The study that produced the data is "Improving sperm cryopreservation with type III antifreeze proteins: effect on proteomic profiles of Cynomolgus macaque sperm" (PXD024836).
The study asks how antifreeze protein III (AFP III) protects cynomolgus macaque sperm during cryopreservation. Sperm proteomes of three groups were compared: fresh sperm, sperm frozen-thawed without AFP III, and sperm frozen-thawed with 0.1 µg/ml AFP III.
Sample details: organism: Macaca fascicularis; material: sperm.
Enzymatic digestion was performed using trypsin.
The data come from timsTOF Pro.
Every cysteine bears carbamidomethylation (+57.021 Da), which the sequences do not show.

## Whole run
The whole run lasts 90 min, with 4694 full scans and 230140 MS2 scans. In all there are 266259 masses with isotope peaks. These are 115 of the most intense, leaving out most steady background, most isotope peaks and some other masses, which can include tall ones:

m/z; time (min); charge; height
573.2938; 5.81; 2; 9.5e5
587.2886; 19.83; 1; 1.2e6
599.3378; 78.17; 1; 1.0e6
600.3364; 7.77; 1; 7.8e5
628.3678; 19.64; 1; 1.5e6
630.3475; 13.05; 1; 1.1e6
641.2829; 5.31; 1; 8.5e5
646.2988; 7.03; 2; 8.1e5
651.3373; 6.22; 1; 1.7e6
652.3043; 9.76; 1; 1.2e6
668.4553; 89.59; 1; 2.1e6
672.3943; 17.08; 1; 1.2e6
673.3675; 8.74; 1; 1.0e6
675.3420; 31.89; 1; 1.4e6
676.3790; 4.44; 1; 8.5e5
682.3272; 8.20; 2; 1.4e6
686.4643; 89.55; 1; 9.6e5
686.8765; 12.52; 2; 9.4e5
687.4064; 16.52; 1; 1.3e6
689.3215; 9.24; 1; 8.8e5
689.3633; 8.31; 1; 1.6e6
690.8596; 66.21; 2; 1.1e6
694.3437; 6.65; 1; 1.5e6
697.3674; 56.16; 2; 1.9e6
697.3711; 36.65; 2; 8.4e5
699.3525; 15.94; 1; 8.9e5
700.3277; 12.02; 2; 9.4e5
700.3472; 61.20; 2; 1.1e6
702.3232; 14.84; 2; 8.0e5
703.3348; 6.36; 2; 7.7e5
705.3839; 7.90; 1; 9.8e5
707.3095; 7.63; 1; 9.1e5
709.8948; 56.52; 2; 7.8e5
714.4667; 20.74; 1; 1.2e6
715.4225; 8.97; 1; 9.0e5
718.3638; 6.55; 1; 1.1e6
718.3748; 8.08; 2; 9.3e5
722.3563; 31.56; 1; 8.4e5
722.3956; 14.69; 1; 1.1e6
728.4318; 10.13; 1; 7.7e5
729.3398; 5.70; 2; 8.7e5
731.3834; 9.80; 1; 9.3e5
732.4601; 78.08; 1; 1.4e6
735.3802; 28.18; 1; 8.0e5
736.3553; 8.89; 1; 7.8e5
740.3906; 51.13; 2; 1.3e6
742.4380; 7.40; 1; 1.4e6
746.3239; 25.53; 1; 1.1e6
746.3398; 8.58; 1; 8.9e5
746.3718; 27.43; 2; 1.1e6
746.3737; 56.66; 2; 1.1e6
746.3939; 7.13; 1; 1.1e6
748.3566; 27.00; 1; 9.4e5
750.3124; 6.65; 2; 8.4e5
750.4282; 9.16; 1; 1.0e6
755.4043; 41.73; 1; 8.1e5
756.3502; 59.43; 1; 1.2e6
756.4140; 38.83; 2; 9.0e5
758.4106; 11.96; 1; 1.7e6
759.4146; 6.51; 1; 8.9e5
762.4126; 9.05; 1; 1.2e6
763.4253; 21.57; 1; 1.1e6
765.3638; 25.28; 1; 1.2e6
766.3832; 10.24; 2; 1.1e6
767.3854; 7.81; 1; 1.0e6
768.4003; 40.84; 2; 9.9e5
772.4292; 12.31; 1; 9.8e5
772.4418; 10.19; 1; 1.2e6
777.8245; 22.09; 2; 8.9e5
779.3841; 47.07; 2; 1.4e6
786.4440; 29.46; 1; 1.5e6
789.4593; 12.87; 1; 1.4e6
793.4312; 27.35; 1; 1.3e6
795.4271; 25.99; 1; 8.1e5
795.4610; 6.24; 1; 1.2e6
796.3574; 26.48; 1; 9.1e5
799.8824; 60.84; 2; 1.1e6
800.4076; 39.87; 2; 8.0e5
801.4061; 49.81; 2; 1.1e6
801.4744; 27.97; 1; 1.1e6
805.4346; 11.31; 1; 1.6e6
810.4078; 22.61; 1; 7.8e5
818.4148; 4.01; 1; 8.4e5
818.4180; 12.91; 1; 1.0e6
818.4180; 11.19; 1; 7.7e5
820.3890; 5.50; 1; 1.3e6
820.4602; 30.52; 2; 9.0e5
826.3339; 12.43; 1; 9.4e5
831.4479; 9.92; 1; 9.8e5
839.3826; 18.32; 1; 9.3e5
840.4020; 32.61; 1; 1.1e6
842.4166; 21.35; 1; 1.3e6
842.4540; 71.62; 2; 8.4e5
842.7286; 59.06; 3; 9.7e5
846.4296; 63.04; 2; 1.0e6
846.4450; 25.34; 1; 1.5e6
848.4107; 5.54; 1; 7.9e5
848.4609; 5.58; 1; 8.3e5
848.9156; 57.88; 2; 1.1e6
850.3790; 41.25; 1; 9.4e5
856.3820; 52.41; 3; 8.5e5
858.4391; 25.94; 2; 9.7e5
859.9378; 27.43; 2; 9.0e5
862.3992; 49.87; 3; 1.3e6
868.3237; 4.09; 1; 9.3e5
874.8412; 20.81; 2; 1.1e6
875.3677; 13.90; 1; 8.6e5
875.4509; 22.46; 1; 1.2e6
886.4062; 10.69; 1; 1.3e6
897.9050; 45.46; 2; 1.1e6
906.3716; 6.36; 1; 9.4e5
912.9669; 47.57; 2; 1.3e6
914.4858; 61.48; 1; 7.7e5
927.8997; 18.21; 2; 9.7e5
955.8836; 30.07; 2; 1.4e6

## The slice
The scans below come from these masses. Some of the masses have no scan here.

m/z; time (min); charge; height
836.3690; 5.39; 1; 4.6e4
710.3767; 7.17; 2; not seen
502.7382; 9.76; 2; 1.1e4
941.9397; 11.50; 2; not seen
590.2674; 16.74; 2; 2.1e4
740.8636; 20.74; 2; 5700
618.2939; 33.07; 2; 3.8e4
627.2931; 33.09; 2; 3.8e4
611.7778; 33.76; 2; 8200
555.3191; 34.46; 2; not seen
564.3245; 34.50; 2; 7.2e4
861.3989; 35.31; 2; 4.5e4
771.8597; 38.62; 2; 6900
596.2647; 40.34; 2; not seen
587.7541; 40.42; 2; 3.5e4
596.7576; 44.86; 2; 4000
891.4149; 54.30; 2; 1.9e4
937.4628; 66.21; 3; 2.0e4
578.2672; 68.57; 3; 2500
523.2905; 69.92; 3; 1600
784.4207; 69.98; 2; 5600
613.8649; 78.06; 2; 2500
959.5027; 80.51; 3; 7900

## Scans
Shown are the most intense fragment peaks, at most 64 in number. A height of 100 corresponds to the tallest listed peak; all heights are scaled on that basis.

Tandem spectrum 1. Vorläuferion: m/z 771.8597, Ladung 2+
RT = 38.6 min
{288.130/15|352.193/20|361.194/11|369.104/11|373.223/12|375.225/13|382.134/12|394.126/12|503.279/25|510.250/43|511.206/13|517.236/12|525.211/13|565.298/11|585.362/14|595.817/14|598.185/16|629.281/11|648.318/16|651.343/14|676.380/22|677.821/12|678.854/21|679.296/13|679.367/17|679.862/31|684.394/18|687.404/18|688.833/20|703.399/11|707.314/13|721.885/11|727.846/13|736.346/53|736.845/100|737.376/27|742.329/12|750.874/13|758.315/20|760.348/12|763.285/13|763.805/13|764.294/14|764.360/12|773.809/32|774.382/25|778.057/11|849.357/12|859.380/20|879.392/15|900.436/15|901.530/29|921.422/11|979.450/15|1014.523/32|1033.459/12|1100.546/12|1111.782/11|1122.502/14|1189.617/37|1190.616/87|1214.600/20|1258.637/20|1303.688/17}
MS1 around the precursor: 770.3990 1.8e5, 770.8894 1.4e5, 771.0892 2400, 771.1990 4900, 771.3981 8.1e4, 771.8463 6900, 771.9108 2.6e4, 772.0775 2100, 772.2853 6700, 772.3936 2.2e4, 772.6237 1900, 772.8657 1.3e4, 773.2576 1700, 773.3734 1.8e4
Matches:
#1 APCNSIYNISFEK | 0.99
Assigned peaks:
y4	510.250
y6	737.376
y7	900.436
y9	1100.546
y10	1214.600
y12^2	736.346
b9	1033.459
y11-17^2	679.296

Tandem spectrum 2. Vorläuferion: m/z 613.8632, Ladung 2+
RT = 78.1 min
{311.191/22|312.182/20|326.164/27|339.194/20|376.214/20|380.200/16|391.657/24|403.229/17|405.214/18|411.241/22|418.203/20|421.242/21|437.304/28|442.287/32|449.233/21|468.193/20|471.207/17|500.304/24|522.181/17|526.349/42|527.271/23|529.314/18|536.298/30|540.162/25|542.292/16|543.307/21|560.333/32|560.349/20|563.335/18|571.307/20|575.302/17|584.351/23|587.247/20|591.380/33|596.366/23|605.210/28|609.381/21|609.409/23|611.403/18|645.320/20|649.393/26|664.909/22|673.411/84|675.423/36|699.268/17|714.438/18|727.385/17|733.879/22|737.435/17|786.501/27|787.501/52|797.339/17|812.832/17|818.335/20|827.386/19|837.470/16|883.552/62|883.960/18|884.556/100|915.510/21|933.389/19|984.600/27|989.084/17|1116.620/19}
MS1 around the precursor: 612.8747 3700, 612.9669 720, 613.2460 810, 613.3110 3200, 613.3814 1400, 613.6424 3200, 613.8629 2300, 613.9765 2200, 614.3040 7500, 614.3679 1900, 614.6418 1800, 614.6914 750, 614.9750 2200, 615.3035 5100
Matches:
#1 ELTPLILATQK | 0.99
Assigned peaks:
y3	376.214
y5	560.333
y6	673.411
y7	786.501
y8	883.552
y8^2	442.287
y9	984.600
y5-17	543.307
b3-18	326.164
b5-18	536.298
b6-18	649.393

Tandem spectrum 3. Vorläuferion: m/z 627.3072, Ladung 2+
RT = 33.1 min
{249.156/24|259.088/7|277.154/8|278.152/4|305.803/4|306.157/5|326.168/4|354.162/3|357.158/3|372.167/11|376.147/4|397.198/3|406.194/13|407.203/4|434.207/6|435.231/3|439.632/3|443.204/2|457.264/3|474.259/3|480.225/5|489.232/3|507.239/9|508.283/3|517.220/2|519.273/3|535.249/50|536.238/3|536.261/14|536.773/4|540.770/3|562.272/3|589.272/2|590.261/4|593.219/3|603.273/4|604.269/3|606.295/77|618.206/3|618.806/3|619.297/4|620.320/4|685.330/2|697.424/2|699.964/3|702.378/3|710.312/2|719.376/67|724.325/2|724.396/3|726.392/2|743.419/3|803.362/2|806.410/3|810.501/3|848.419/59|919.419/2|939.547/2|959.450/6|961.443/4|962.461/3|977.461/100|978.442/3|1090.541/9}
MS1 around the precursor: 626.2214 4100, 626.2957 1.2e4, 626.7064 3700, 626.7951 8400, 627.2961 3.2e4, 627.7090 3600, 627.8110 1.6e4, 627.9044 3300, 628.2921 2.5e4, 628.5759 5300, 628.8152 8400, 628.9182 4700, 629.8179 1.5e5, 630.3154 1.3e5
Matches:
#1 YLEEIATQMR | 0.99
Assigned peaks:
y2	306.157
y3	434.207
y4	535.249
y5	606.295
y6	719.376
y7	848.419
y8	977.461
y8^2	489.232
y9	1090.541
b2	277.154
b3	406.194
y5-17	589.272
y8-18	959.450
y8-18^2	480.225
y9-18^2	536.773
b4-18	517.220
a2	249.156
internal EE	259.088

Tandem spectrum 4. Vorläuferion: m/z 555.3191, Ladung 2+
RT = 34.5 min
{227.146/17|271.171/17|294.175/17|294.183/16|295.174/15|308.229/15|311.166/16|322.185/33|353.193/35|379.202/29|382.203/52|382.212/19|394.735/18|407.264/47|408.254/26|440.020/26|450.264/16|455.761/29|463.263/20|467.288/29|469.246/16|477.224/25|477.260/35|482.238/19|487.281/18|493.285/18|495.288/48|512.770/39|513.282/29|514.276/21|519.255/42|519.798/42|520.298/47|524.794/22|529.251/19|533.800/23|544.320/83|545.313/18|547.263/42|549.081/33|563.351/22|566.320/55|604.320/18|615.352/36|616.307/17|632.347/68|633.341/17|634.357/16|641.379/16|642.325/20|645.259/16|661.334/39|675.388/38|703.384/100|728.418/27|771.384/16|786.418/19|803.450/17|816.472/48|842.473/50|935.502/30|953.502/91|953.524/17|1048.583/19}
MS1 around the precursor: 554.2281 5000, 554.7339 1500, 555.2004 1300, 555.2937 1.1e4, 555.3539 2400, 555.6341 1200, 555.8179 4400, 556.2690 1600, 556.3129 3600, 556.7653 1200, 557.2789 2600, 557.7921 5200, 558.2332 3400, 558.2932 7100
Matches:
#1 ALT(-18.01)GGIAHLFK | 0.90
Assigned peaks:
y2	294.183
y3	407.264
y4	544.320
y5	615.352
y8	842.473
y9^2	463.263
y10^2	519.798
b5	382.212
b6	495.288
b7	566.320
b8	703.384
b9	816.472
a8	675.388
internal IAH	322.185
y10^2 M+1	520.298

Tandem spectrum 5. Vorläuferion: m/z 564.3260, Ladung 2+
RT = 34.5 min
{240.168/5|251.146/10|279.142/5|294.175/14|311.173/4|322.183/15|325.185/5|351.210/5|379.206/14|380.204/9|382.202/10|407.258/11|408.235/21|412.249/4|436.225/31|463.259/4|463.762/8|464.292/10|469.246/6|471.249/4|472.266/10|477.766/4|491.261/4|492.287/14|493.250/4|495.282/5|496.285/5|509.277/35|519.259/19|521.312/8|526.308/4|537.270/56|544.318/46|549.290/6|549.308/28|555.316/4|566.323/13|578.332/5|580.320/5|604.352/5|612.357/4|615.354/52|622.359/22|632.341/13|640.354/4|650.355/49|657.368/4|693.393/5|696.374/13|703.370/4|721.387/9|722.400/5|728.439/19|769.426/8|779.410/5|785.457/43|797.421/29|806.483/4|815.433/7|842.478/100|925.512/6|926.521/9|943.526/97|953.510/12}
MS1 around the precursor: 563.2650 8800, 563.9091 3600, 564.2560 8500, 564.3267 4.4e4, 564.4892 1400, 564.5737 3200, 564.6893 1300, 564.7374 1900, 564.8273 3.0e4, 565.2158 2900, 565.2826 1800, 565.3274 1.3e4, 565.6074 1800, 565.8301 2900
Against scan 4, this peptide measures about 18.01 Da heavier. The peaks in common include scan 4's y2, y3, y4, y5 and y8. Moved by the same mass, divided by the ion's charge: that scan's b8 to 721.387, y9^2 to 472.266.
Matches:
#1 ALTGGIAHLFK | 0.99
Assigned peaks:
y2	294.175
y3	407.258
y4	544.318
y5	615.354
y6	728.439
y7	785.457
y8	842.478
y9	943.526
y9^2	472.266
b8	721.387
y4-18	526.308
y9-18	925.512
y9-18^2	463.259
b4-18	325.185
b5-18	382.202
b6-18	495.282
b7-18	566.323
a8	693.393
precursor-18^2	555.316
internal HL	251.146
internal IAH	322.183
internal GIAH	379.206

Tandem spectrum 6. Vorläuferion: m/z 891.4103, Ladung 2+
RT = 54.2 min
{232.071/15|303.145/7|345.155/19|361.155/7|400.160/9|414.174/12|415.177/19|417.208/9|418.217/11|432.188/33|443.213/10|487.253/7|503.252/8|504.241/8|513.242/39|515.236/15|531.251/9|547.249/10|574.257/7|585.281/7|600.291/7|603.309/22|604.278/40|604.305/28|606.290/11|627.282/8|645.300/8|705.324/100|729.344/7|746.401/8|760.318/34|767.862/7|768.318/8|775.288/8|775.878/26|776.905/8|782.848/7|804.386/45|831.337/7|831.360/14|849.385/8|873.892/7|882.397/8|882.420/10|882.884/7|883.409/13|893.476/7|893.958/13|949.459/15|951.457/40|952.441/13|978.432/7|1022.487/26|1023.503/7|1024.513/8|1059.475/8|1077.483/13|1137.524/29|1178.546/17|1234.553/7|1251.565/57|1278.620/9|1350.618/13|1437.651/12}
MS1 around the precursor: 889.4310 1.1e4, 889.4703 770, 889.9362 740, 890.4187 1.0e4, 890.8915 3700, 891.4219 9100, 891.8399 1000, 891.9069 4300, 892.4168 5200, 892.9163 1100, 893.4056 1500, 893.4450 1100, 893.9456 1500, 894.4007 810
Matches:
#1 ACLSVNDAFVTGEWGR | 0.99
Assigned peaks:
y3	418.217
y4	547.249
y5	604.278
y6	705.324
y7	804.386
y8	951.457
y9	1022.487
y10	1137.524
y11	1251.565
y12	1350.618
y13	1437.651
y14^2	775.878
b2	232.071
b3	345.155
b4	432.188
b5	531.251
b6	645.300
b7	760.318
b8	831.360
b9	978.432
b10	1077.483
b11	1178.546
y9-17^2	503.252
y11-17	1234.553
b4-18	414.174
b5-18	513.242
b6-18	627.282
b10-18	1059.475
precursor-18^2	882.420
precursor-17^2	882.884

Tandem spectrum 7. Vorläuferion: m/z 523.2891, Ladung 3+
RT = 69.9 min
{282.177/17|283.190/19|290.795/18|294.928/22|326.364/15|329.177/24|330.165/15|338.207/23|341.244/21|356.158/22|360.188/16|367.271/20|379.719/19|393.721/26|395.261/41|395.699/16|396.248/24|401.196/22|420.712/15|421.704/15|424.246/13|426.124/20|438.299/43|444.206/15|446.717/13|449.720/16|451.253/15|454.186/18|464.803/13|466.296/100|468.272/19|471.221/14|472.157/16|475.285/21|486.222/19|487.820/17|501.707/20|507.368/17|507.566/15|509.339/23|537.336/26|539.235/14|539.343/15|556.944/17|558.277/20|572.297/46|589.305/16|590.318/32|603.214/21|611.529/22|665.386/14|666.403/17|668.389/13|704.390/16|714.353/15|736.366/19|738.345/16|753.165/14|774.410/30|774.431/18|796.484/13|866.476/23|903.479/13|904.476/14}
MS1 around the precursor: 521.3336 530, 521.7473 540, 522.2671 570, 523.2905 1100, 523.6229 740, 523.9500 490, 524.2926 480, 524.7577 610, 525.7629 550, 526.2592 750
Matches:
#1 PALLAAQEALDTLNK | 0.99
Assigned peaks:
y4	475.285
y5	590.318
y7	774.431
y8	903.479
b3	282.177
b4	395.261
b5	466.296
b6	537.336
b7	665.386
y5-18	572.297
a4	367.271
a6	509.339
internal TLN	329.177
internal LDT	330.165
internal DTLN	444.206
y8 M+1	904.476

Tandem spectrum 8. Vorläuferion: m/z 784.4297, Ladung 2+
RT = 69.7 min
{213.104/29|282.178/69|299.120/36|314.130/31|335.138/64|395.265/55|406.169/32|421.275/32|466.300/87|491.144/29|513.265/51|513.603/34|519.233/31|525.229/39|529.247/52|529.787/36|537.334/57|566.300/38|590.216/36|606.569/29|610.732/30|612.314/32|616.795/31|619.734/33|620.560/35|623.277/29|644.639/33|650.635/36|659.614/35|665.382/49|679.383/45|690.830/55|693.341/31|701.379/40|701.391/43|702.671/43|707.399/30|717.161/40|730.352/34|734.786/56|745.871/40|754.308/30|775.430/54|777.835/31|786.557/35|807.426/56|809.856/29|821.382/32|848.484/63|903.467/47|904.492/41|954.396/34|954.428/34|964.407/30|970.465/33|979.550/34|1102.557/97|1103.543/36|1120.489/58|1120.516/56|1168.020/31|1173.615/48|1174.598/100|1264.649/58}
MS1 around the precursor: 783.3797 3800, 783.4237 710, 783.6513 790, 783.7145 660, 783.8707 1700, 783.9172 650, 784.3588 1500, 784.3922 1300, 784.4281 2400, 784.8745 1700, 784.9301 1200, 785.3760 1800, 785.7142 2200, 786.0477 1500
Same neutral mass as scan 7, in a different charge state and at about the same time. The peaks in common include that scan's b3, b4, b5, b6, b7 and y8.
Matches:
#1 PALLAAQEALDTLNK | 0.70
#2 none of these | 0.30
Assigned peaks:
y8	903.467
y10	1102.557
y11	1173.615
b3	282.178
b4	395.265
b5	466.300
b6	537.334
b7	665.382
precursor-18^2	775.430

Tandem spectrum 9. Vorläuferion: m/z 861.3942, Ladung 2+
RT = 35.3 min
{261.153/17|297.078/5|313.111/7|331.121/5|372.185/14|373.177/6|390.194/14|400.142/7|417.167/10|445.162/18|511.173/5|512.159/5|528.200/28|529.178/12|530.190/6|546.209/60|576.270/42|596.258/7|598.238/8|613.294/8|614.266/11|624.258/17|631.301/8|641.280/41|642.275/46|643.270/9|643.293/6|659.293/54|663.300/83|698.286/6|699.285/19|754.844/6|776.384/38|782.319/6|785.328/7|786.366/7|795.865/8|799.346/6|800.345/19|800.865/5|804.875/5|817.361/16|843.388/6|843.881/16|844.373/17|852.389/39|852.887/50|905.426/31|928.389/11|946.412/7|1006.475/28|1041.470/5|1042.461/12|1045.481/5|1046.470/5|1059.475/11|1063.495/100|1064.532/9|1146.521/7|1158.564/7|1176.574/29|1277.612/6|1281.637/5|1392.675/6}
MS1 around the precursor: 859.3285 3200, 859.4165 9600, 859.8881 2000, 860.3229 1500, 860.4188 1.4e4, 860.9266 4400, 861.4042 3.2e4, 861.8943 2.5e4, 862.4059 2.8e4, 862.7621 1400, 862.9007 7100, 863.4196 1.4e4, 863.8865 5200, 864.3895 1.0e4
Matches:
#1 NTDNTLGTEISWENK | 0.99
Assigned peaks:
y2	261.153
y3	390.194
y4	576.270
y5	663.300
y6	776.384
y7	905.426
y8	1006.475
y9	1063.495
y10	1176.574
y11	1277.612
b3	331.121
b4	445.162
b5	546.209
b6	659.293
b8	817.361
b10	1059.475
b11	1146.521
y3-18	372.185
y9-18	1045.481
y9-17	1046.470
y10-18	1158.564
y14-17^2	795.865
b3-18	313.111
b5-18	528.200
b5-17	529.178
b6-18	641.280
b7-17	699.285
b8-18	799.346
b9-18	928.389
b10-18	1041.470
b10-17	1042.461
a4	417.167
a6	631.301
precursor-18^2	852.389
precursor-17^2	852.887

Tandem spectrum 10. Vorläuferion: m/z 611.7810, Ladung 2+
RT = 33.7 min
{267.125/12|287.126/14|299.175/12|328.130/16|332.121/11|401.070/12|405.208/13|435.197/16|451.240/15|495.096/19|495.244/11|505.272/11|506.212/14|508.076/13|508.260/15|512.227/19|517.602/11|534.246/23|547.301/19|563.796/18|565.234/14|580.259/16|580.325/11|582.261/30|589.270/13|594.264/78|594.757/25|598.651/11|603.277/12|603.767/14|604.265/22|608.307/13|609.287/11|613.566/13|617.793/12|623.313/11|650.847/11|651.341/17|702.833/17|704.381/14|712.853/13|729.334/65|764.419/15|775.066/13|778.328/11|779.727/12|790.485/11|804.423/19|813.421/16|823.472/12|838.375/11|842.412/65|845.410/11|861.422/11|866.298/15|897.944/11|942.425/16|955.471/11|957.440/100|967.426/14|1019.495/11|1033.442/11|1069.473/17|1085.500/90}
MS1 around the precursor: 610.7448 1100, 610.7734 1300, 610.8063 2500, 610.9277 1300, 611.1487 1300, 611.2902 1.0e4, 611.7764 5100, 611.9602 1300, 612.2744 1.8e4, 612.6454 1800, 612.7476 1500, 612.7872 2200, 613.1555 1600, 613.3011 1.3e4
Matches:
#1 HQDLFFMER | 0.99
Assigned peaks:
y3	435.197
y4	582.261
y5	729.334
y6	842.412
y7	957.440
y8	1085.500
y4-17	565.234
y8-18^2	534.246
precursor-17^2	603.277

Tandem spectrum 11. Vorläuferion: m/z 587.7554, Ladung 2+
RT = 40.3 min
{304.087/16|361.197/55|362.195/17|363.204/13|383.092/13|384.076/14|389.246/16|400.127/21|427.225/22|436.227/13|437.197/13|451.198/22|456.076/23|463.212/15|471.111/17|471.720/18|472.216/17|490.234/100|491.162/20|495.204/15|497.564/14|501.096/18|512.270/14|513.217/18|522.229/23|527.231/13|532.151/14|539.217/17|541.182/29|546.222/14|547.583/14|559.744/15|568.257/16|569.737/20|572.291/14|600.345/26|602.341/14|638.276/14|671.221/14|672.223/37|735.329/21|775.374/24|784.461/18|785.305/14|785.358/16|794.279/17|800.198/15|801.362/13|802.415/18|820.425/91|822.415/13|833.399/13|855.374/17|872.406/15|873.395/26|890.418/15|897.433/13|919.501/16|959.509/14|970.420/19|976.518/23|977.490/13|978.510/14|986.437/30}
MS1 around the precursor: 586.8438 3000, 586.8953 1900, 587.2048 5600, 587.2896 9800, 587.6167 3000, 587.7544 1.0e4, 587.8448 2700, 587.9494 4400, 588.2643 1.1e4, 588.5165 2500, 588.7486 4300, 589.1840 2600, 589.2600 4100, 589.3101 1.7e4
Matches:
#1 GMNN(-17.03)WVEWR | 0.60
#2 none of these | 0.40
Assigned peaks:
y2	361.197
y3	490.234
y5	775.374
y6	872.406
y7	986.437
b4	400.127
y4-17	572.291
y6-17	855.374
b4-17	383.092

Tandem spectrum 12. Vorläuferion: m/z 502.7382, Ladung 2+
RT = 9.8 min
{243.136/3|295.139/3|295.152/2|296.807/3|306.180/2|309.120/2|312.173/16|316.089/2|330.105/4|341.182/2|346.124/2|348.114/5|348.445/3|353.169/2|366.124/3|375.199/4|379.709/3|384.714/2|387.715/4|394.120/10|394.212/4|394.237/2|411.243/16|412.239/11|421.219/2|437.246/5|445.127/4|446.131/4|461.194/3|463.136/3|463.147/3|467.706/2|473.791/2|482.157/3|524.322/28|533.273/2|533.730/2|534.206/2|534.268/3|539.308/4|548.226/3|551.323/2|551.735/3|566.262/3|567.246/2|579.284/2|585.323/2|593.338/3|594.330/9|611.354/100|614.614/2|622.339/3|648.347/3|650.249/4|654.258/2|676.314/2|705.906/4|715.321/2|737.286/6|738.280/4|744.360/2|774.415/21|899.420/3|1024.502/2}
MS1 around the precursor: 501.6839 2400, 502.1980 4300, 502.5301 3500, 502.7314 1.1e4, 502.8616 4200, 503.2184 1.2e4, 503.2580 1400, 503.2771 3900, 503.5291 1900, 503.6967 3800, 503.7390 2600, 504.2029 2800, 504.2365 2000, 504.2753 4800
Matches:
#1 DDYSIVHR | 0.99
Assigned peaks:
y2	312.173
y3	411.243
y4	524.322
y5	611.354
y5^2	306.180
y6	774.415
y6^2	387.715
b3	394.120
y2-17	295.152
y3-17	394.212
y5-18	593.338
y5-17	594.330
b4-18	463.147
a3	366.124
internal SIVH	437.246

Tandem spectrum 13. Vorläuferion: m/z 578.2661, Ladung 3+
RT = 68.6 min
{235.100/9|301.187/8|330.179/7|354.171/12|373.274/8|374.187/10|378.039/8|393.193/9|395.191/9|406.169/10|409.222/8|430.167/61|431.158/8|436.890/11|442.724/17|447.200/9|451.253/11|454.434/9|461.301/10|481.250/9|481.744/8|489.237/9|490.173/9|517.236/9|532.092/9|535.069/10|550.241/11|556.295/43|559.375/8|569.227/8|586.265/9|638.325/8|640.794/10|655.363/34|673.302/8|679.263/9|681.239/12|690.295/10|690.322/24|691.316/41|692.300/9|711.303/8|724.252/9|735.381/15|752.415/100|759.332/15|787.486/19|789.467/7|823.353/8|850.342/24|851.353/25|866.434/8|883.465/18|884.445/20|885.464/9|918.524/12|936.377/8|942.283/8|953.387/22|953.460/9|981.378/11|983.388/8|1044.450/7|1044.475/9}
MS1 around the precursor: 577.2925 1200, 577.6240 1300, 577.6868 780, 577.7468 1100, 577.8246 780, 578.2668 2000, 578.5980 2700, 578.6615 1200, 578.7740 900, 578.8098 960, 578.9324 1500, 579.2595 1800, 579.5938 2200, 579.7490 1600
Matches:
#1 QGFD(-18.01)FLCMPVFHPR | 0.35
#2 none of these | 0.65
Assigned peaks:
y3	409.222
y4	556.295
y5	655.363
y6	752.415
y7	883.465
b4	430.167
b6	690.322
b7	850.342
b8	981.378
y5-17	638.325
y6-17	735.381
y7-17	866.434
b6-17	673.302
internal PVFH	481.250
b7 M+1	851.353

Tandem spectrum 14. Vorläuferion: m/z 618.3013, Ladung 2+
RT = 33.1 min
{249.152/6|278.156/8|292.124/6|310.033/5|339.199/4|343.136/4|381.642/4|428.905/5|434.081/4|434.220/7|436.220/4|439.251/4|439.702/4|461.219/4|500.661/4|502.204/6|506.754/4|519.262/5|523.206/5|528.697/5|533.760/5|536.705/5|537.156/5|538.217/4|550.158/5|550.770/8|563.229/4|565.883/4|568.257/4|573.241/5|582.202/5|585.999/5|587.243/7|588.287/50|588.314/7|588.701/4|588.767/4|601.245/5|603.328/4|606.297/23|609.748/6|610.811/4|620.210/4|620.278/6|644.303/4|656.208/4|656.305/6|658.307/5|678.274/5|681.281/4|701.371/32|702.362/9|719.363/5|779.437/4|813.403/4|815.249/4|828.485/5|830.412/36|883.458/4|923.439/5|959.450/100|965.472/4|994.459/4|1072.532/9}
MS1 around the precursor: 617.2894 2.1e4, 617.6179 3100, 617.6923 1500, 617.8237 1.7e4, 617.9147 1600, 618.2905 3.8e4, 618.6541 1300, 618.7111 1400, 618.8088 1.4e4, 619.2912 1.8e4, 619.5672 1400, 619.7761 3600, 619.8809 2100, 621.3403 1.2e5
Compared with scan 3, this peptide measures about 18.01 Da lighter. Moved by the same mass: that scan's y5 to 588.287, y6 to 701.371, y7 to 830.412, y8 to 959.450, y9 to 1072.532.
Matches:
#1 YLEEIAT(-18.01)QMR | 0.80
#2 none of these | 0.20
Assigned peaks:
y3	434.220
y5	588.287
y6	701.371
y7	830.412
y8	959.450
y9	1072.532
b6	719.363
y7-17	813.403

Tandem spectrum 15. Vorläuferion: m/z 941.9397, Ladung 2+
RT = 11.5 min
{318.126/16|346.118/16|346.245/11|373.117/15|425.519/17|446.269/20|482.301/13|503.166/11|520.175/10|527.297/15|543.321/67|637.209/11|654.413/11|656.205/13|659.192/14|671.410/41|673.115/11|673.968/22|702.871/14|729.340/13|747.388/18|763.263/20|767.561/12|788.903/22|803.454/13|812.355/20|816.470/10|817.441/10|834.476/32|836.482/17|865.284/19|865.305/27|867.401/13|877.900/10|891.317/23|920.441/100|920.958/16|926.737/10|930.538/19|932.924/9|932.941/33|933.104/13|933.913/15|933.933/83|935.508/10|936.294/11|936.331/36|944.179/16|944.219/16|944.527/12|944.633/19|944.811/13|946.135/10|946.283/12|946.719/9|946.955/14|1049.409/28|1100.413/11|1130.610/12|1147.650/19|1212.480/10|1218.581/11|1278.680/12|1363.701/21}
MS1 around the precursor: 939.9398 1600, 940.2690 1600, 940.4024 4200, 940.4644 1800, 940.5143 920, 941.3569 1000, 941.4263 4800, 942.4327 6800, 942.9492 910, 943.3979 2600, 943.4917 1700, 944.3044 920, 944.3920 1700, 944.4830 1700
Matches:
#1 SSDTESEEALYKPGAK(+43.01)K | 0.70
#2 SSDTESEEALYKPGAKK(+43.01) | 0.15
#3 none of these | 0.15
Assigned peaks (top candidate):
y4	446.269
y5	543.321
y6	671.410
y7	834.476
y10	1147.650
y12	1363.701
b5	520.175
b8	865.305
b9	936.331
b10	1049.409
b11	1212.480
y7-17	817.441
y8-17	930.538
y10-17	1130.610
y14-17^2	788.903
precursor-18^2	932.941
internal TES	318.126

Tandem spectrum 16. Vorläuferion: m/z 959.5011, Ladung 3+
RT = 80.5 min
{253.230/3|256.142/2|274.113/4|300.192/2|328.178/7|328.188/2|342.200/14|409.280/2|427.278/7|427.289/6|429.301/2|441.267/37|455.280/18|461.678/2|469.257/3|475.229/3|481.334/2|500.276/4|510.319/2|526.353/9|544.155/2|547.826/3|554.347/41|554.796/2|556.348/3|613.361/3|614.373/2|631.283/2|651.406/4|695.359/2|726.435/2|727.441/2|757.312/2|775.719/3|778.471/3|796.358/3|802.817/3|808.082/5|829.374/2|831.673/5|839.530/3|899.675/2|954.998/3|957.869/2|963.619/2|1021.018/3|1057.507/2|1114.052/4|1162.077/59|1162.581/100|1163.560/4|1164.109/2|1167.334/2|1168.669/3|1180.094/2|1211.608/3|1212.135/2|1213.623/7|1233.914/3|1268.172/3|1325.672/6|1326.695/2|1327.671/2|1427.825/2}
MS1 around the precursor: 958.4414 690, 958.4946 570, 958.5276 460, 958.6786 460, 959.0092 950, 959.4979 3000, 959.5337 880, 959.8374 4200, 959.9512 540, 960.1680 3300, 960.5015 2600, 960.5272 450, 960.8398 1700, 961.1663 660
Matches:
#1 IIDLVPWDDGSTHVYASPAILLPVER | 0.90
Assigned peaks:
y4	500.276
y5	613.361
y6	726.435
y7	839.530
y10^2	547.826
y13	1427.825
y21^2	1162.077
y23^2	1268.172
y24^2	1325.672
b3	342.200
b4	455.280
b5	554.347
b6	651.406
b11	1211.608
b22-18^2	1180.094
a4	427.289
a5	526.353
internal IDLV	441.267
y21^2 M+1	1162.581

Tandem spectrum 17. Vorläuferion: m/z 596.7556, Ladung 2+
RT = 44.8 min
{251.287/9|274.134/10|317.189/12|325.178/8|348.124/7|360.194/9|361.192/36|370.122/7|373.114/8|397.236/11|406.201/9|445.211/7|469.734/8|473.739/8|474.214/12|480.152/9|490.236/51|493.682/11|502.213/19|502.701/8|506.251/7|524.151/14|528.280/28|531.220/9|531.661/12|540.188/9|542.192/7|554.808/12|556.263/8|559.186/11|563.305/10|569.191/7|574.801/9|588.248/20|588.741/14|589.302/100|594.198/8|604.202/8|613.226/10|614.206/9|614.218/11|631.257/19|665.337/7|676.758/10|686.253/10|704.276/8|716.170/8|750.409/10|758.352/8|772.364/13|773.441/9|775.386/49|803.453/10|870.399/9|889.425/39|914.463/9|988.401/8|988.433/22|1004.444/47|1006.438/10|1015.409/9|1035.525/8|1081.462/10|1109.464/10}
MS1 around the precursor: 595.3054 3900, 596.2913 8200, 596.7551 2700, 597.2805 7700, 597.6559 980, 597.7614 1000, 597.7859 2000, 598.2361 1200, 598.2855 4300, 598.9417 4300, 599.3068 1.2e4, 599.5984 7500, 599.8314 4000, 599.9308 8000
Matches:
#1 GMN(+0.98)NWVEWR | 0.98
Assigned peaks:
y2	361.192
y3	490.236
y4	589.302
y5	775.386
y6	889.425
y6^2	445.211
y7	1004.444
b5	604.202
y5-17	758.352
b6-17	686.253
precursor-17^2	588.248

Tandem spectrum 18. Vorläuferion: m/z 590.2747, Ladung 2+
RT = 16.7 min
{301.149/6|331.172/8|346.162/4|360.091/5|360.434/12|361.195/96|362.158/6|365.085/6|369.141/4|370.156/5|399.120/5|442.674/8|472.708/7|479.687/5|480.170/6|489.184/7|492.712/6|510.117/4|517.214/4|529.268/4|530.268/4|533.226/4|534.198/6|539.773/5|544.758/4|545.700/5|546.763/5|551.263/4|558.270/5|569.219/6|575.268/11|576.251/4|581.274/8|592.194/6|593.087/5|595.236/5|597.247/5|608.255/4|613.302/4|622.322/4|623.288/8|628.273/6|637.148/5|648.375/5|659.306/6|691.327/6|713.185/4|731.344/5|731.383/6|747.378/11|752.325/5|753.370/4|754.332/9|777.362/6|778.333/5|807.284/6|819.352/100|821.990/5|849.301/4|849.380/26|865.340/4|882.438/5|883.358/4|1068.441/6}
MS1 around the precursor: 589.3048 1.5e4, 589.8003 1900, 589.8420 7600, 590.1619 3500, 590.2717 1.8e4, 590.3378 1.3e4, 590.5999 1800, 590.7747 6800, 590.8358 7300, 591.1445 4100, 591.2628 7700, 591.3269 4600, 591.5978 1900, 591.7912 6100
Matches:
#1 SSRPEFDWR | 0.95
Assigned peaks:
y2	361.195
y4	623.288
y5	752.325
y6	849.380
y8^2	546.763
b3	331.172
b7	819.352
precursor-18^2	581.274
internal RPEF	530.268

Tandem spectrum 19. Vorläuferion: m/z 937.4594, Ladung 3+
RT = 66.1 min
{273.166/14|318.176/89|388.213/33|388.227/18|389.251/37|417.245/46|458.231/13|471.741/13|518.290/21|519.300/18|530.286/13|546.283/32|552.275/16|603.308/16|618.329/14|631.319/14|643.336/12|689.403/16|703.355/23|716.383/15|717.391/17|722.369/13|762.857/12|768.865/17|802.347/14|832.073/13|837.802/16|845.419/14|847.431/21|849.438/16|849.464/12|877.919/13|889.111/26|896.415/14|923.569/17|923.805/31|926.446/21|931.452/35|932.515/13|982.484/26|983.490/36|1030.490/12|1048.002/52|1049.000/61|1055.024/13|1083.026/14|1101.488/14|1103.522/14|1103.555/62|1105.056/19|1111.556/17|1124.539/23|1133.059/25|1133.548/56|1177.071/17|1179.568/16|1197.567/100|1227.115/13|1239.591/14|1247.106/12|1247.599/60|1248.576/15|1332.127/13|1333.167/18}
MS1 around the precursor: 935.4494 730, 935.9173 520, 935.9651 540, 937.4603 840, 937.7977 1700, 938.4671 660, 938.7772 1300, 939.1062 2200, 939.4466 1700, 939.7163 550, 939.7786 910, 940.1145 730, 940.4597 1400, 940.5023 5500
Matches: unknown

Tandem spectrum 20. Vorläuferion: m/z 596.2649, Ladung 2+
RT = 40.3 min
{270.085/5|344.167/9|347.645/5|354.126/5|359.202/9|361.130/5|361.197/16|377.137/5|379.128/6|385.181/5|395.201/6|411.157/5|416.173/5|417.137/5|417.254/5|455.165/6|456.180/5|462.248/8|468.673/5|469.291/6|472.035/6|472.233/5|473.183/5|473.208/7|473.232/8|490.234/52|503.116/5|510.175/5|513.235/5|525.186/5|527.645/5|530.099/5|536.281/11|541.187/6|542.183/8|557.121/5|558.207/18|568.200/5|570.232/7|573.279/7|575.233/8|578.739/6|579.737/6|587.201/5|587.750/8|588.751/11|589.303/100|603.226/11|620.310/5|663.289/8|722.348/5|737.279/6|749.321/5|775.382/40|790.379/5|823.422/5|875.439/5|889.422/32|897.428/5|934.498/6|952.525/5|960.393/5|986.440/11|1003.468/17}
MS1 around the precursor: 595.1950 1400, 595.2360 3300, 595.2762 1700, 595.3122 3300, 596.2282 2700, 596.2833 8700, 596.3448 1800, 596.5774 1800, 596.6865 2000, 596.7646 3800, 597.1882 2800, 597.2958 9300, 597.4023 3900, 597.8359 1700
Against scan 17, this peptide measures about 0.98 Da lighter. Recurring here: that scan's y2, y3, y4, y5 and y6. Shifted by that mass: that scan's b5 to 603.226, y7 to 1003.468.
Matches:
#1 GMNNWVEWR | 0.99
Assigned peaks:
y2	361.197
y3	490.234
y4	589.303
y5	775.382
y6	889.422
y7	1003.468
b5	603.226
y2-17	344.167
y3-18	472.233
y3-17	473.208
y7-17	986.440
a5	575.233
precursor-17^2	587.750

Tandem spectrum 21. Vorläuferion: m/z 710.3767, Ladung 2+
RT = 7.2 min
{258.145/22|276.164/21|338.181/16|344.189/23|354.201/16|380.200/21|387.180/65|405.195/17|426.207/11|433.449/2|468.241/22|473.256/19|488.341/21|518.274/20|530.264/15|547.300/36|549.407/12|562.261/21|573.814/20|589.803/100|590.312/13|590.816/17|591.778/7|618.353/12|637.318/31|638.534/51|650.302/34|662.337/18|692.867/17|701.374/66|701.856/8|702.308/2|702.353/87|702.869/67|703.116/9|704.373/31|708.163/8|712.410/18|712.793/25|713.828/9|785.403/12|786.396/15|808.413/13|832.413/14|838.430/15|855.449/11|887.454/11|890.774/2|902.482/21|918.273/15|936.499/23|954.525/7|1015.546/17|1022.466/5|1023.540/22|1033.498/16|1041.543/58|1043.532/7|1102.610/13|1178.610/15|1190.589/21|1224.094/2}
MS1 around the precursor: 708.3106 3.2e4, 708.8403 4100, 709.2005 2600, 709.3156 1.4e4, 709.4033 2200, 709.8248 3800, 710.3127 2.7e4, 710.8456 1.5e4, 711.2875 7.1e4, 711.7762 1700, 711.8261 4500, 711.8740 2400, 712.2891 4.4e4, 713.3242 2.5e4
Matches:
#1 QLHSVTHVIEEK | 0.99
Assigned peaks:
y3	405.195
y4	518.274
y7	855.449
y8	954.525
y9	1041.543
y10	1178.610
y10^2	589.803
b8	902.482
b9	1015.546
b11^2	637.318
y2-18	258.145
y3-18	387.180
y7-17	838.430
y8-18	936.499
y9-18	1023.540
b5-18	547.300
b7-18	785.403
b7-17	786.396
precursor-18^2	701.374
precursor-17^2	701.856
internal LHS	338.181

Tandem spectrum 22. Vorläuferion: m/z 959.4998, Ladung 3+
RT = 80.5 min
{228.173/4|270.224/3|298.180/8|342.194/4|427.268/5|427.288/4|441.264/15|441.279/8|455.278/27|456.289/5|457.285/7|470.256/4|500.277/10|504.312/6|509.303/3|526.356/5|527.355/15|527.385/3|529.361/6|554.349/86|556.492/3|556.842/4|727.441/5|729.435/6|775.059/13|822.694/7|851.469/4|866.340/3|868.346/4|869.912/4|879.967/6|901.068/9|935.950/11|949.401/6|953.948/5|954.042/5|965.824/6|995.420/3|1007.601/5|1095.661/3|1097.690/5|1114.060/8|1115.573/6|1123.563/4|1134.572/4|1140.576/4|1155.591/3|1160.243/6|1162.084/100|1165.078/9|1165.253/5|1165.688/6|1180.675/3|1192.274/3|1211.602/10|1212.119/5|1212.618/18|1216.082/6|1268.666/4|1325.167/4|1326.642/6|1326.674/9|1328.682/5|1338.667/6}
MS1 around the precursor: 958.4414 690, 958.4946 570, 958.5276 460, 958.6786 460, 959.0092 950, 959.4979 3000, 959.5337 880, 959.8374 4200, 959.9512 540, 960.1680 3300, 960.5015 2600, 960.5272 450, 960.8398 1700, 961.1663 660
The same precursor as scan 16 and at about the same time. Shared peaks include that scan's b3, b4, b5, b11, y4 and y21^2.
Matches:
#1 IIDLVPWDDGSTHVYASPAILLPVER | 0.60
#2 none of these | 0.40
Assigned peaks:
y4	500.277
y9	1007.601
y9^2	504.312
y11	1165.688
y21^2	1162.084
b3	342.194
b4	455.278
b5	554.349
b11	1211.602
y5-18^2	298.180
b21-18^2	1123.563
a4	427.288
a5	526.356
internal IDLV	441.264

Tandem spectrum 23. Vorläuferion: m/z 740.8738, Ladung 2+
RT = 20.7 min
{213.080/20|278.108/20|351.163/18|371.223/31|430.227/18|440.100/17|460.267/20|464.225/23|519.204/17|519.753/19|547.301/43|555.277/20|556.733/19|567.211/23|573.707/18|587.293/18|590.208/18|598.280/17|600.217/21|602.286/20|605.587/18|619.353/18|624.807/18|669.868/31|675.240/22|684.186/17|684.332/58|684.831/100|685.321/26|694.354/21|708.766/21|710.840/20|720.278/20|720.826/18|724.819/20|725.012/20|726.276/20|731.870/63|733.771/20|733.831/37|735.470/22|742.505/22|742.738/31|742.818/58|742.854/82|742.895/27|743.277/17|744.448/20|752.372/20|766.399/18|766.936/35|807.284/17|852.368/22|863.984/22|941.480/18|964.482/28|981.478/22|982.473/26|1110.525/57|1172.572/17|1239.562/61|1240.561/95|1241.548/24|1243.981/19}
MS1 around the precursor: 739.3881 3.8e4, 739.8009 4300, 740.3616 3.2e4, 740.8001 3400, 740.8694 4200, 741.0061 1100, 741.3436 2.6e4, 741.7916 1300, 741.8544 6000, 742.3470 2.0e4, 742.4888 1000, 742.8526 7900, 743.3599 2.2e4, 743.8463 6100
Matches:
#1 IKEESEAFSEALK | 0.99
Assigned peaks:
y4	460.267
y5	547.301
y9	981.478
y10	1110.525
y11	1239.562
y12^2	684.332
b3	371.223
b5	587.293
b11-18^2	602.286
precursor-18^2	731.870
y9 M+1	982.473

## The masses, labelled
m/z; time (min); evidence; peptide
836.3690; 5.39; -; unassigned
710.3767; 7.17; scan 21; QLHSVTHVIEEK
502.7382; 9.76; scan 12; DDYSIVHR
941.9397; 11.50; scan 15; SSDTESEEALYKPGAK(+43.01)K (site uncertain)
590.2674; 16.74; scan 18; SSRPEFDWR
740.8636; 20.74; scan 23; IKEESEAFSEALK
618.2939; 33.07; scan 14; YLEEIAT(-18.01)QMR (uncertain)
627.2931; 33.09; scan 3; YLEEIATQMR
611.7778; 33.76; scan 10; HQDLFFMER
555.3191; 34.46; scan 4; ALT(-18.01)GGIAHLFK
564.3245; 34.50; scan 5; ALTGGIAHLFK
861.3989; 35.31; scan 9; NTDNTLGTEISWENK
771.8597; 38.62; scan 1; APCNSIYNISFEK
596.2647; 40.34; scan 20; GMNNWVEWR
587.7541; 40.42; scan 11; GMNN(-17.03)WVEWR (uncertain)
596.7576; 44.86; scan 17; GMN(+0.98)NWVEWR
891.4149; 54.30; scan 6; ACLSVNDAFVTGEWGR
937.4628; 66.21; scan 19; unassigned
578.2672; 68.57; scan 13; QGFD(-18.01)FLCMPVFHPR (only a guess)
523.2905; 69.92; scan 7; PALLAAQEALDTLNK
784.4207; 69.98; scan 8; PALLAAQEALDTLNK (uncertain)
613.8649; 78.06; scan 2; ELTPLILATQK
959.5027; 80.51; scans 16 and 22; IIDLVPWDDGSTHVYASPAILLPVER